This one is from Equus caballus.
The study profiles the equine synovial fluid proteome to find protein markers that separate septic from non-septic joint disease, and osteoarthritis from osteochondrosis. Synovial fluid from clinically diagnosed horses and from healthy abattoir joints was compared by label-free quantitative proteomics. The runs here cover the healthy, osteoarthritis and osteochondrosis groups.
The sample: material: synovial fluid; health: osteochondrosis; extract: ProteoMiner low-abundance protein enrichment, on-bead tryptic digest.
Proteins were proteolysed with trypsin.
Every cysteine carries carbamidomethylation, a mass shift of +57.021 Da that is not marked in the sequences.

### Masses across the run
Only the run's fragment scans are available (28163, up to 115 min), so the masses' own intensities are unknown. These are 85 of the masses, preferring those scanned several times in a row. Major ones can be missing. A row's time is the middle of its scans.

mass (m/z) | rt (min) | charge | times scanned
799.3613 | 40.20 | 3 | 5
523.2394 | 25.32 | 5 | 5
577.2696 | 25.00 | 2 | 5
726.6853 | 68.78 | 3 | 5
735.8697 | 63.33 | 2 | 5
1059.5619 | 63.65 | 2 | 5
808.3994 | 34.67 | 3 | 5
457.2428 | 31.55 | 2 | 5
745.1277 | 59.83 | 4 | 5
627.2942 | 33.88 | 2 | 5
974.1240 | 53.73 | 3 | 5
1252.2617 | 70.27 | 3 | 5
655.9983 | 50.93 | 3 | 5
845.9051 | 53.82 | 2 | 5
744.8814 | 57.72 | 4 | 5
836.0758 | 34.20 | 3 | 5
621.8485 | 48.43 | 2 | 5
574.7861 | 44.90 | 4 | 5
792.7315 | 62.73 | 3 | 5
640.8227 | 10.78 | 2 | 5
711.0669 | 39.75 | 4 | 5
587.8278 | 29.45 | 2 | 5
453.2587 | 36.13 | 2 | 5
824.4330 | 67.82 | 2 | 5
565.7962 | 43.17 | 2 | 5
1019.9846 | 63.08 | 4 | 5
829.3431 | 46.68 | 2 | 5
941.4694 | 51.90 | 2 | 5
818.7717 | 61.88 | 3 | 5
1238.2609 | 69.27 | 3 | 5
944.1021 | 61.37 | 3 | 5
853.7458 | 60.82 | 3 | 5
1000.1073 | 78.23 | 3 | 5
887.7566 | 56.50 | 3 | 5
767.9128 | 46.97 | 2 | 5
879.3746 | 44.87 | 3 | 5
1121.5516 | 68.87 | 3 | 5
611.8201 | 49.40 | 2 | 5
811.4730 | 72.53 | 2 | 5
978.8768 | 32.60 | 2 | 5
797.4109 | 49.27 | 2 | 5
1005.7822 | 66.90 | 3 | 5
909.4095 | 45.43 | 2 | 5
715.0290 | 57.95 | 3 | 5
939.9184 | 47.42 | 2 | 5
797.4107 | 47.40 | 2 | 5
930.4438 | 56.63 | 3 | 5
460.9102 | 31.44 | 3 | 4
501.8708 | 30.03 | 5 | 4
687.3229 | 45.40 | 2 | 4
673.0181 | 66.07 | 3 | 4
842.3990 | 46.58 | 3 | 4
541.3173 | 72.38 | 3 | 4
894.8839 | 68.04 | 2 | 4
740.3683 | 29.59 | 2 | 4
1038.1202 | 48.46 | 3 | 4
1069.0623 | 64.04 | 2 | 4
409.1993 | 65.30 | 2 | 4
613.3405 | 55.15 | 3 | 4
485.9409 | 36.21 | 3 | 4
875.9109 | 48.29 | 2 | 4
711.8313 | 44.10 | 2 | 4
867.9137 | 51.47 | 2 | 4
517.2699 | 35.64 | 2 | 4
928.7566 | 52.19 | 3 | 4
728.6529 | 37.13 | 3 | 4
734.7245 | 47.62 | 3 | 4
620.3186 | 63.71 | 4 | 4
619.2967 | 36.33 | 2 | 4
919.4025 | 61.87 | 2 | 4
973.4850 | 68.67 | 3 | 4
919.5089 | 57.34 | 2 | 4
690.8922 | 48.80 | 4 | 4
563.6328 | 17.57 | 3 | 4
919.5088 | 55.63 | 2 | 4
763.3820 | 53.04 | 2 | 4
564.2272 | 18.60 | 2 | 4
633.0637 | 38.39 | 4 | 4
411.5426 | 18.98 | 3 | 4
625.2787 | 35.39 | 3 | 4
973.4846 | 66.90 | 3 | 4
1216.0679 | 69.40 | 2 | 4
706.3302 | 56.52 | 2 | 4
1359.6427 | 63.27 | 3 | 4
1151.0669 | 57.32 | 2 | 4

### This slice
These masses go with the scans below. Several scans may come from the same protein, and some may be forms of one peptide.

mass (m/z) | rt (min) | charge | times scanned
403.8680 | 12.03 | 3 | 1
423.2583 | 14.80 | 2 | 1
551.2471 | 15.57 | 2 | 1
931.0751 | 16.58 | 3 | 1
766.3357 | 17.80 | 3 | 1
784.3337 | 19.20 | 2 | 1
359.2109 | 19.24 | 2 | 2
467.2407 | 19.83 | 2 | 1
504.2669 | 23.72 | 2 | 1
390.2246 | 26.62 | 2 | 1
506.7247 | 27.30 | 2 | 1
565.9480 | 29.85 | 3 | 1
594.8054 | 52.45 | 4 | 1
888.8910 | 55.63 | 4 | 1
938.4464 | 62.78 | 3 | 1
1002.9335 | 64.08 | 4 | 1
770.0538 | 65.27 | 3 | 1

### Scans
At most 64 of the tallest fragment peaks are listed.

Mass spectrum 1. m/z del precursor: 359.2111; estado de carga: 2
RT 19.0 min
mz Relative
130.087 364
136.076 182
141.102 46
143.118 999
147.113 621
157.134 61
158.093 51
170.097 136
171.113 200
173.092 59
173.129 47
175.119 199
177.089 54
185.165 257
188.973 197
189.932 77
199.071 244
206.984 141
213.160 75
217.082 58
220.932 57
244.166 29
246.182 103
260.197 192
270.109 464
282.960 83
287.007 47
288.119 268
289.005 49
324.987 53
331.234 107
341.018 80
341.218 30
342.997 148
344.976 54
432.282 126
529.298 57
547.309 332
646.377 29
Matched peaks: a2 (143.118) | y1 (147.113) | DTA-H2O internal (270.109) | y1-NH3 (130.087) | y5 (547.309) | DTA internal (288.119) | DT-H2O internal (199.071) | b2 (171.113) | y2 (260.197) | y4 (432.282) | y3 (331.234) | TA internal (173.092) | DT internal (217.082) | y5-H2O (529.298) | y6 (646.377)
Best hit: AVDTALK (0.99)

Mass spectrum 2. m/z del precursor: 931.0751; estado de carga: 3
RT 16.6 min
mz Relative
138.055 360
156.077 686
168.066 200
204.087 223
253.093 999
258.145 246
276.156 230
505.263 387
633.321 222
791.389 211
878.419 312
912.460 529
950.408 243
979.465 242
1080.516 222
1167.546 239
Matched peaks: b2 (253.093) | y4 (505.263) | y8 (878.419) | y2-H2O (258.145) | y9 (979.465) | y11 (1167.546) | y2 (276.156) | y5 (633.321) | y10 (1080.516) | y7 (791.389)
Best hit: HN(+0.98)GGKTEHLASCSEDSTTSSAQTQEK (0.90)

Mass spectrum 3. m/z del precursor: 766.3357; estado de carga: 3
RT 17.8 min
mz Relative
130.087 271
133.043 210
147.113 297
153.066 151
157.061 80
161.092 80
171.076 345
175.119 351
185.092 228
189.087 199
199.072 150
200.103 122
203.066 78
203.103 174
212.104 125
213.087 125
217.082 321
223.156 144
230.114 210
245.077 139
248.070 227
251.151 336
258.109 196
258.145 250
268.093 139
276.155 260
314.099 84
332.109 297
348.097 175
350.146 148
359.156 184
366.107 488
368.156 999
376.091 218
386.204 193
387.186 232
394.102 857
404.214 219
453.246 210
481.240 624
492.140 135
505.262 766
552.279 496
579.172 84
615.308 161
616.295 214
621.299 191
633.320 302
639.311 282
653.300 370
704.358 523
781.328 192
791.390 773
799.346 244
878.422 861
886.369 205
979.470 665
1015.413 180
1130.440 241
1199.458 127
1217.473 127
Relative to scan 2, the neutral mass is about 494.22 Da lighter. Shared peaks include scan 2's y2, y4, y5, y7, y8 and y9.
Matched peaks: b3 (368.156) | y8 (878.422) | y7 (791.390) | y4 (505.262) | y9 (979.470) | b4 (481.240) | y6 (704.358) | b5 (552.279) | ST-H2O internal (171.076) | HL internal (251.151) | SE internal (217.082) | y5 (633.320) | SED internal (332.109) | y1 (147.113) | b6 (639.311) | y1-NH3 (130.087) | y2 (276.155) | y2-H2O (258.145) | b7 (799.346) | b10 (1130.440) | y3-NH3 (387.186) | SC internal (248.070) | y3 (404.214) | y5-NH3 (616.295) | imm C(cam) (133.043) | QT internal (230.114) | a4 (453.246) | b8 (886.369) | ST internal (189.087) | QE internal (258.109) | y3-H2O (386.204) | b7-H2O (781.328) | b6-H2O (621.299) | TQE internal (359.156) | b9 (1015.413) | a2 (203.103) | y5-H2O (615.308) | SE-H2O internal (199.072) | b3-H2O (350.146) | HL-CO internal (223.156) | ED internal (245.077) | CSED internal (492.140) | b11 (1217.473) | b11-H2O (1199.458) | QT-H2O internal (212.104) | b2-H2O (213.087) | AQ internal (200.103) | SED-H2O internal (314.099) | ST-CO internal (161.092) | DS internal (203.066)
Best hit: TEHLASCSEDSTTSSAQTQEK (0.99)

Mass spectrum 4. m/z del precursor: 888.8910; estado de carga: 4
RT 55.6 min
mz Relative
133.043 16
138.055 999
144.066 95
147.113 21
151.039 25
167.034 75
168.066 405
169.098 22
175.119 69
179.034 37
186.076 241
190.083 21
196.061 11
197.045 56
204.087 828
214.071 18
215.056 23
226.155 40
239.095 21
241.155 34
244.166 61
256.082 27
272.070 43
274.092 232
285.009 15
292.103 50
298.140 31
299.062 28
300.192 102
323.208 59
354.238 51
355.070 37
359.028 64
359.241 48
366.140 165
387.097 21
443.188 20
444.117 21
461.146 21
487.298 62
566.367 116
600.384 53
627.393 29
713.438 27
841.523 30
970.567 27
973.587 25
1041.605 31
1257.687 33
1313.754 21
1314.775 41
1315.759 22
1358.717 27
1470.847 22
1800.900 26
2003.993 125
Matched peaks: oxonium HexNAc fragment (138.055) | oxonium HexNAc (204.087) | oxonium HexNAc-2H2O (168.066) | oxonium HexNAc-H2O (186.076) | oxonium NeuAc-H2O (274.092) | oxonium HexHexNAc (366.140) | Y1 (2003.993) | oxonium HexNAc fragment (144.066) | y1 (175.119) | y4 (487.298) | y5 (600.384) | oxonium NeuAc (292.103) | y3 (359.241) | y11 (1257.687) | y9 (1041.605) | y7 (841.523) | y12 (1358.717) | y8 (970.567) | Y0 (1800.900) | b4 (443.188)
Best hit: AEN(+1751.62)QTSEAEQLIQAIR (0.90)

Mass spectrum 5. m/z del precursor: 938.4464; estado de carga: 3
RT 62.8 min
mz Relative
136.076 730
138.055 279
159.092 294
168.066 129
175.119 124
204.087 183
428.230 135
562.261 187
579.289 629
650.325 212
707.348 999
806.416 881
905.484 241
Matched peaks: y7 (707.348) | y8 (806.416) | imm Y (136.076) | y5 (579.289) | imm W (159.092) | y9 (905.484) | y6 (650.325) | y5-NH3 (562.261) | b4 (428.230) | y1 (175.119)
Best hit: LGWAMTSADLNQDGYGDLVVGAPGYSR (0.90)

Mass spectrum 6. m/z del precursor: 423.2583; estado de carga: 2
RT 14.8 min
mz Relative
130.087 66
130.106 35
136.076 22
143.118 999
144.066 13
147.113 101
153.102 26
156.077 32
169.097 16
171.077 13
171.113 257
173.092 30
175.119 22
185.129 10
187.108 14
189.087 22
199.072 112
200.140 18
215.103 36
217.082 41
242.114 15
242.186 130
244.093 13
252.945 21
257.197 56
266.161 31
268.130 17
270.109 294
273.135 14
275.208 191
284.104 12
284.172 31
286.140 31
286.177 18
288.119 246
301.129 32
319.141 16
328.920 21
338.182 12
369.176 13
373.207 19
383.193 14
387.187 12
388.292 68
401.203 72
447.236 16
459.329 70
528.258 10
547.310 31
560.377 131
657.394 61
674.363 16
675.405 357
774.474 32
Compared with scan 1, the neutral mass is about 128.09 Da heavier. Shared peaks include scan 1's b2 and y1. Moved by the same mass: that scan's y2 to 388.292 (y3 here), y3 to 459.329 (y4 here), y4 to 560.377 (y5 here), y5 to 675.405 (y6 here), y6 to 774.474 (y7 here).
Matched peaks: a2 (143.118) | y6 (675.405) | DTA-H2O internal (270.109) | b2 (171.113) | DTA internal (288.119) | y2 (275.208) | y5 (560.377) | LK internal (242.186) | DT-H2O internal (199.072) | y1 (147.113) | DTAL internal (401.203) | y4 (459.329) | y3 (388.292) | y1-NH3 (130.087) | y6-H2O (657.394) | y2-H2O (257.197) | DT internal (217.082) | VD internal (215.103) | y7 (774.474) | b3 (286.140) | TA internal (173.092) | b2-H2O (153.102) | DT-CO internal (189.087) | TAL internal (286.177) | b3-H2O (268.130) | VD-CO internal (187.108) | b4-H2O (369.176) | b4 (387.187) | AL internal (185.129)
Best hit: AVDTALKK (0.99)

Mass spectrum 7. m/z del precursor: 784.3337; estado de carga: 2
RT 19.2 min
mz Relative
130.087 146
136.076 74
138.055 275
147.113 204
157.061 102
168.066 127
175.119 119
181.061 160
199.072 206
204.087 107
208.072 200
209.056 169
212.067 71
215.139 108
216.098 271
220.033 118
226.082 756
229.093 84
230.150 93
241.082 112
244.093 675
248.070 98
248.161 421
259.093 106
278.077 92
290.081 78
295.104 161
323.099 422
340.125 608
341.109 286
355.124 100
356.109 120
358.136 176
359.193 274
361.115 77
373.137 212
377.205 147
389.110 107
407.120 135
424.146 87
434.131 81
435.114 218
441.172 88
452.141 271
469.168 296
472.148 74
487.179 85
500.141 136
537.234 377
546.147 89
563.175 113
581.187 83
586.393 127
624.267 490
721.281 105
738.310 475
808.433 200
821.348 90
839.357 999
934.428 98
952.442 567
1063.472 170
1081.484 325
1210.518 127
Matched peaks: y7 (839.357) | b2-H2O (226.082) | b2 (244.093) | b3-H2O (340.125) | y8 (952.442) | y5 (624.267) | y6 (738.310) | y2 (248.161) | y4 (537.234) | y9 (1081.484) | b4-H2O (469.168) | b3-NH3 (341.109) | y3-H2O (359.193) | a2 (216.098) | NEE internal (373.137) | y1 (147.113) | b3 (358.136) | y9-H2O (1063.472) | y3 (377.205) | y1-NH3 (130.087) | y10 (1210.518) | EE-H2O internal (241.082) | LT internal (215.139) | EE internal (259.093) | y6-NH3 (721.281) | NEE-H2O internal (355.124) | y8-H2O (934.428) | SC internal (248.070) | y2-H2O (230.150) | y7-H2O (821.348) | b4 (487.179) | NN internal (229.093) | CE internal (290.081)
Best hit: ENNEELTNSCETK (0.99)

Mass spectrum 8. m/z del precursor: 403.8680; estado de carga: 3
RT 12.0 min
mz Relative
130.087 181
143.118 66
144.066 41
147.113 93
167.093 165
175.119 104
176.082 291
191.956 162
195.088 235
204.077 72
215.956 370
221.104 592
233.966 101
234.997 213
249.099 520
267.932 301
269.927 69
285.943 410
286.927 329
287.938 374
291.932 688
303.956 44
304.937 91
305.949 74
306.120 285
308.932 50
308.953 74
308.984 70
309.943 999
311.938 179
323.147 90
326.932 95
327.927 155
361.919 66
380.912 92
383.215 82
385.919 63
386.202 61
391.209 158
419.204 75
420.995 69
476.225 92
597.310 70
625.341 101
Matched peaks: a2 (221.104) | b2 (249.099) | b3 (306.120) | y1-NH3 (130.087) | a4 (391.209) | y1 (147.113) | b5 (476.225) | GHQ internal (323.147) | b4 (419.204) | y5 (597.310) | y3-NH3 (386.202)
Best hit: (-17.03)-QHGLGHGHQQK (0.99)

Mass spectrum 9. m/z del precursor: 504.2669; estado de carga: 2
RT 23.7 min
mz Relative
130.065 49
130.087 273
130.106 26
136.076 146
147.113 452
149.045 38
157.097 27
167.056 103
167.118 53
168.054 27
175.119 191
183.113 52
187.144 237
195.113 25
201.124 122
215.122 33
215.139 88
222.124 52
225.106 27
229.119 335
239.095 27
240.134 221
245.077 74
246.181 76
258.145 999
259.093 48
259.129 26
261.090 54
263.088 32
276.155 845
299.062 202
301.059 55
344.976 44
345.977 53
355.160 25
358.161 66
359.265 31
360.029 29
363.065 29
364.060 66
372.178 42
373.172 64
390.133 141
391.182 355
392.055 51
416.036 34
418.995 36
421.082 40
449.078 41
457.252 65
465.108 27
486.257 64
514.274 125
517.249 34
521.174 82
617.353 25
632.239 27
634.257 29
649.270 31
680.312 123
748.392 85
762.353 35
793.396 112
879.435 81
Matched peaks: y1 (147.113) | b3 (391.182) | y1-NH3 (130.087) | MEE internal (390.133) | y6 (748.392) | MMEE internal (521.174) | y7 (879.435) | y2 (246.181) | b3-H2O (373.172) | EEI internal (372.178) | b6 (762.353) | b5 (649.270) | y3 (359.265) | b5-NH3 (632.239) | y5 (617.353)
Best hit: KMMEEIVK (0.99)

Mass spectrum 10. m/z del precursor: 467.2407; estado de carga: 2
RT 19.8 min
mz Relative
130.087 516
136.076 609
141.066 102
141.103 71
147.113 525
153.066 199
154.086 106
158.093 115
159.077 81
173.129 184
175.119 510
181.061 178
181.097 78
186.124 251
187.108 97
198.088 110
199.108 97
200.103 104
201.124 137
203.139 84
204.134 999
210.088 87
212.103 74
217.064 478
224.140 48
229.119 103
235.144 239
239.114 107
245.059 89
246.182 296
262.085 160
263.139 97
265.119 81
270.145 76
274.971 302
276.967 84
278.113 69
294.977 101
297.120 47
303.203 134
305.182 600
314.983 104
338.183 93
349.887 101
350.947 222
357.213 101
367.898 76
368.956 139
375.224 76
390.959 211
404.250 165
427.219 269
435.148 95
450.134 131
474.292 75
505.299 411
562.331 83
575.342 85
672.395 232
Matched peaks: y1 (147.113) | y1-NH3 (130.087) | y2 (246.182) | y6 (672.395) | b2 (262.085) | b2-CH4SO (198.088) | y3-H2O (357.213) | b2-NH3 (245.059) | y5 (575.342) | y3 (375.224) | y4 (474.292)
Best hit: M(+15.99)NPTVEVK (0.99)

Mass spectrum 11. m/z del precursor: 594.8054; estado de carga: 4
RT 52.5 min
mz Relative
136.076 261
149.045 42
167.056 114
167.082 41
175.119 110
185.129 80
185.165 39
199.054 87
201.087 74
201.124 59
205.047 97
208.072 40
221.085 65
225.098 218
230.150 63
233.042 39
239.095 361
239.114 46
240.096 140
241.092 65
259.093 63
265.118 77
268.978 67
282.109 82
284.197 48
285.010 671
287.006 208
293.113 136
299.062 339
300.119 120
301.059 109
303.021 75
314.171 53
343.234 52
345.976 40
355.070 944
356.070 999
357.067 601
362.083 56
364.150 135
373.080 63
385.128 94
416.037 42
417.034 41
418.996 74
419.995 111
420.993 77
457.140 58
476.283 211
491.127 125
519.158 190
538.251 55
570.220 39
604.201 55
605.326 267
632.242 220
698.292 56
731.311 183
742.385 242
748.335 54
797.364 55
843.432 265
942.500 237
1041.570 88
Matched peaks: y5 (605.326) | y7 (843.432) | imm Y (136.076) | y6 (742.385) | y8 (942.500) | b5 (632.242) | y4 (476.283) | b4 (519.158) | b6 (731.311) | YEA internal (364.150) | y1 (175.119) | y9 (1041.570) | EAL internal (314.171) | ALV internal (284.197)
Best hit: M(+15.99)ME(-18.01)EIVKYEALVVTHESTIR (0.35); or M(+15.99)MEE(-18.01)IVKYEALVVTHESTIR (0.35); or MM(+15.99)E(-18.01)EIVKYEALVVTHESTIR (0.15)

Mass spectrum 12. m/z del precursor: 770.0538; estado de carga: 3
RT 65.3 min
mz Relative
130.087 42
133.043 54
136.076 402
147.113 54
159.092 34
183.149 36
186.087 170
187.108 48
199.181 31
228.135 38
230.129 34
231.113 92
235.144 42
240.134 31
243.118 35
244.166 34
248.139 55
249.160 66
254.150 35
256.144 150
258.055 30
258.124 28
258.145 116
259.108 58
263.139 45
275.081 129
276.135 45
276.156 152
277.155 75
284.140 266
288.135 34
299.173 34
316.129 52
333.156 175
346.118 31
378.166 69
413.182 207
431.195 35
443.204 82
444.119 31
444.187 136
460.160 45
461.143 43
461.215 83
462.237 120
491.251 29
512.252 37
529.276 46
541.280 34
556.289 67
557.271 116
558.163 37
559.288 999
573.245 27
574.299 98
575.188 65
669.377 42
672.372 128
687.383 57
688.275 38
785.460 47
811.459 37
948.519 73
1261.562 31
Matched peaks: y4 (559.288) | imm Y (136.076) | PW internal (284.140) | PWE internal (413.182) | b3 (333.156) | GQ internal (186.087) | y2 (276.156) | PW-CO internal (256.144) | b4-NH3 (444.187) | NC internal (275.081) | y5 (672.372) | y3 (462.237) | y2-H2O (258.145) | b5-NH3 (557.271) | b5 (574.299) | b4 (461.215) | b4-H2O (443.204) | YL internal (277.155) | y7 (948.519) | DVY internal (378.166) | b5-H2O (556.289) | YL-CO internal (249.160) | b2-NH3 (259.108) | b6 (687.383) | a2 (248.139) | imm C(cam) (133.043) | y1 (147.113) | b3-NH3 (316.129) | y6 (785.460) | b2 (276.135) | NCNA internal (460.160) | VY internal (263.139) | CNAD internal (461.143) | b6-H2O (669.377) | y1-NH3 (130.087) | VY-CO internal (235.144) | LN internal (228.135) | GQI internal (299.173) | y4-H2O (541.280) | imm W (159.092) | CNA internal (346.118) | b11 (1261.562) | DVYL internal (491.251) | b2-H2O (258.124)
Best hit: QFGQILNCNADVYLIPWEK (0.99)

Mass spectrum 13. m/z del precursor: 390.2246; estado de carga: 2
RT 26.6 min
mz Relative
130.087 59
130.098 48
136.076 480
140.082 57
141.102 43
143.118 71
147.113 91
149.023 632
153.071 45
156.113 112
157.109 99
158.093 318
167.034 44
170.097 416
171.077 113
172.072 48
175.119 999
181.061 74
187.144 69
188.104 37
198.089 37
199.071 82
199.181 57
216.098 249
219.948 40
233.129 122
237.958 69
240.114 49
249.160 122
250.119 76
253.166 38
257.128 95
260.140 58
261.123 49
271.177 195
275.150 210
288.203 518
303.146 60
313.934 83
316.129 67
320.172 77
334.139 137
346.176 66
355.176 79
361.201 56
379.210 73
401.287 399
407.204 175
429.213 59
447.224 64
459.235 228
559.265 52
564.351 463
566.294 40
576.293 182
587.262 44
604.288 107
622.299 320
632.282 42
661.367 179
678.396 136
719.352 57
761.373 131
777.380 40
Matched peaks: y1 (175.119) | y2 (288.203) | imm Y (136.076) | y4 (564.351) | y3 (401.287) | y1-NH3 (158.093) | b3 (216.098) | y2-NH3 (271.177) | y1-H2O (157.109) | a3 (188.104) | b3-H2O (198.089)
Best hit: GSAYILR (0.40)

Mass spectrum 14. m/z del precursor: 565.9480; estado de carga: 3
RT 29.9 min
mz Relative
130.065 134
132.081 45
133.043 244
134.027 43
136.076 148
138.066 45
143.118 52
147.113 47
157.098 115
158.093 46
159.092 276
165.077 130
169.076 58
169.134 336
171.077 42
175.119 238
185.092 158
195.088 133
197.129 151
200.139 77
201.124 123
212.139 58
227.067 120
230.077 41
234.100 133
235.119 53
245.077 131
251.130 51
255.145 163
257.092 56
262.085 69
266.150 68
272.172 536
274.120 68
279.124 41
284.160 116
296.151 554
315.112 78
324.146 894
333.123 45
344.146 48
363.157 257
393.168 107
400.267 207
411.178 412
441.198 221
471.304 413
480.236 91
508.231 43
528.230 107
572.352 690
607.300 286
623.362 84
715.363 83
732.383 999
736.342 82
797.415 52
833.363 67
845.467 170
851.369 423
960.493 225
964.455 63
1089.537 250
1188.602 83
Matched peaks: y6 (732.383) | b2 (324.146) | y5 (572.352) | a2 (296.151) | y2 (272.172) | b7 (851.369) | y4 (471.304) | b3 (411.178) | PV-CO internal (169.134) | b5 (607.300) | imm W (159.092) | y9 (1089.537) | imm C(cam) (133.043) | y1 (175.119) | y8 (960.493) | PVED internal (441.198) | y3 (400.267) | y7 (845.467) | y2-NH3 (255.145) | SP internal (185.092) | PV internal (197.129) | ED internal (245.077) | ED-H2O internal (227.067) | SPV internal (284.160) | SP-CO internal (157.098) | b3-H2O (393.168) | a4 (480.236) | y10 (1188.602) | y6-NH3 (715.363) | b6 (736.342) | CTA-H2O internal (315.112) | AK internal (200.139) | CT internal (262.085) | WS internal (274.120) | SPV-H2O internal (266.150) | b7-H2O (833.363) | b8 (964.455) | VED internal (344.146) | y1-NH3 (158.093) | CTA internal (333.123) | b4 (508.231)
Best hit: HWSPVEDICTAKPR (0.99)

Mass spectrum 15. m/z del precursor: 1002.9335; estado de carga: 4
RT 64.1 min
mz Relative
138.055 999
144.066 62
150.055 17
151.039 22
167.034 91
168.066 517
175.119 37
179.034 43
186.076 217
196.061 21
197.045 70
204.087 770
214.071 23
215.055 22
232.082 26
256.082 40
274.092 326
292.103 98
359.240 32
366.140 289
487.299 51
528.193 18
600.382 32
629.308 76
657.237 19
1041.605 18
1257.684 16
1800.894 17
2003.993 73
Matched peaks: oxonium HexNAc fragment (138.055) | oxonium HexNAc (204.087) | oxonium HexNAc-2H2O (168.066) | oxonium NeuAc-H2O (274.092) | oxonium HexHexNAc (366.140) | oxonium HexNAc-H2O (186.076) | oxonium NeuAc (292.103) | Y1 (2003.993) | oxonium HexNAc fragment (144.066) | y4 (487.299) | y1 (175.119) | y3 (359.240) | y5 (600.382) | oxonium HexHexNAcNeuAc (657.237) | oxonium Hex2HexNAc (528.193) | y9 (1041.605) | Y0 (1800.894) | y11 (1257.684)
Best hit: AENQTSEAEQLIQAIR carrying about 2206 Da of N-glycan of unsettled composition, taking the precursor as the M+2 isotope peak (0.90)

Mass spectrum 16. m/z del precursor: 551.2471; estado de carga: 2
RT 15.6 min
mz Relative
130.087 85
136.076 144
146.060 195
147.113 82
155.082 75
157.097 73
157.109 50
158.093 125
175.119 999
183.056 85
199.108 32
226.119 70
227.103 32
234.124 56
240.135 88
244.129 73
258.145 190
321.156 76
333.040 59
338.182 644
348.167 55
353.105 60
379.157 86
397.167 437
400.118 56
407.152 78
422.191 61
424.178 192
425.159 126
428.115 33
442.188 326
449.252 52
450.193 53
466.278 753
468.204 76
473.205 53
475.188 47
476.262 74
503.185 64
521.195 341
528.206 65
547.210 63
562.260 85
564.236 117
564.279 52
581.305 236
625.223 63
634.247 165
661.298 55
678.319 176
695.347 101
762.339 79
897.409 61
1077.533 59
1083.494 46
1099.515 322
Matched peaks: y1 (175.119) | y3 (466.278) | y2 (338.182) | b5 (521.195) | y4 (581.305) | y5-NH3 (678.319) | imm Y (136.076) | y1-NH3 (158.093) | y5 (695.347) | a4 (379.157) | b4 (407.152) | y2-NH3 (321.156) | GP internal (155.082) | b2 (157.097) | DK internal (244.129) | b5-H2O (503.185) | y7^2+ (473.205) | y3-NH3 (449.252) | y4-NH3 (564.279) | y1-H2O (157.109)
Best hit: VGPENDKYR and an aluminium ion in place of three protons (+23.958 Da), position not fixed by the fragments (0.90)

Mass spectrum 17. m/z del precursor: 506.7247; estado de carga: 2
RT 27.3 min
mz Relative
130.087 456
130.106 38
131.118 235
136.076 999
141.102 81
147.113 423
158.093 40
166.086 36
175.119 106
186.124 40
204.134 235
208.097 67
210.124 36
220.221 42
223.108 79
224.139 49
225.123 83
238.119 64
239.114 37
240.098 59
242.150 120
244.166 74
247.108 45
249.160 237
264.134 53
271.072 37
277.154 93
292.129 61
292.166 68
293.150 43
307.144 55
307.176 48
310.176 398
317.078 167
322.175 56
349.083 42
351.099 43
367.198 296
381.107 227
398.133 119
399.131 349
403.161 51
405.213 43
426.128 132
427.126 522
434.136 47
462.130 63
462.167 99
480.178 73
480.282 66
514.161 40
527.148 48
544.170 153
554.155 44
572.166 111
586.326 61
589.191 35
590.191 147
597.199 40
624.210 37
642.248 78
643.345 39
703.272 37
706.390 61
Matched peaks: imm Y (136.076) | b4 (427.126) | y1-NH3 (130.087) | y1 (147.113) | y2 (310.176) | a4 (399.131) | YI-CO internal (249.160) | b5 (590.191) | b5-H2O (572.166) | YI internal (277.154) | y2-H2O (292.166) | y4 (586.326) | y2-NH3 (293.150) | b6 (703.272)
Best hit: S(+79.97)TASYIYK (0.35); or ST(+79.97)ASYIYK (0.30); or STAS(+79.97)YIYK (0.20)

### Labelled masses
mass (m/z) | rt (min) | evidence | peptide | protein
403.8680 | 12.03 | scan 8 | (-17.03)-QHGLGHGHQQK | KNG1
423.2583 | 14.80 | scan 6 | AVDTALKK | KNG1
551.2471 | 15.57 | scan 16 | VGPENDKYR, carrying an aluminium ion in place of three protons (+23.958 Da) at an undetermined site | FGG
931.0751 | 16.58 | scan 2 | HN(+0.98)GGKTEHLASCSEDSTTSSAQTQEK | KNG1
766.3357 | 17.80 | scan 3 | TEHLASCSEDSTTSSAQTQEK | KNG1
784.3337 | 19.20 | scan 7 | ENNEELTNSCETK | KNG1
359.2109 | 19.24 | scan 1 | AVDTALK | KNG1
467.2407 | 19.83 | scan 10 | M(+15.99)NPTVEVK | KNG1
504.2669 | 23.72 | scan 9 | KMMEEIVK | FGG
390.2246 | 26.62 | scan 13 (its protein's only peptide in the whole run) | GSAYILR (only a guess) | FRMD1, if the peptide is right (rests on one peptide)
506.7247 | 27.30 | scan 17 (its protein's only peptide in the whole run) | S(+79.97)TASYIYK (site uncertain) | UTP20 (rests on one peptide)
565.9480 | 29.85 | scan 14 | HWSPVEDICTAKPR | SERPINC1
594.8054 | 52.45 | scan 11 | M(+15.99)ME(-18.01)EIVKYEALVVTHESTIR (site uncertain) | FGG
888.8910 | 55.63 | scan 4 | AEN(+1751.62)QTSEAEQLIQAIR | FGG
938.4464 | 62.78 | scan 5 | LGWAMTSADLNQDGYGDLVVGAPGYSR | GPLD1
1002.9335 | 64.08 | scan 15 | AENQTSEAEQLIQAIR plus an N-glycan near 2206 Da; its composition is open, taking the precursor as the M+2 isotope peak | FGG
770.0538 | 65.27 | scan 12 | QFGQILNCNADVYLIPWEK | KNG1

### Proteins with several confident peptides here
- Scans 1, 2, 3, 6, 7, 8, 10 and 12: 8 peptides of Thiol proteinase inhibitor (KNG1, A0A5F5PUE2). These scans cover residues 35-42, 333-364, 470-480, 528-553 and 634-641 of its 653 residues.
- Scans 4, 9, 11, 15 and 16: 4 peptides of Fibrinogen gamma chain (FGG, F6W2Y1). These scans cover residues 76-91, 114-134 and 300-308 of its 444 residues.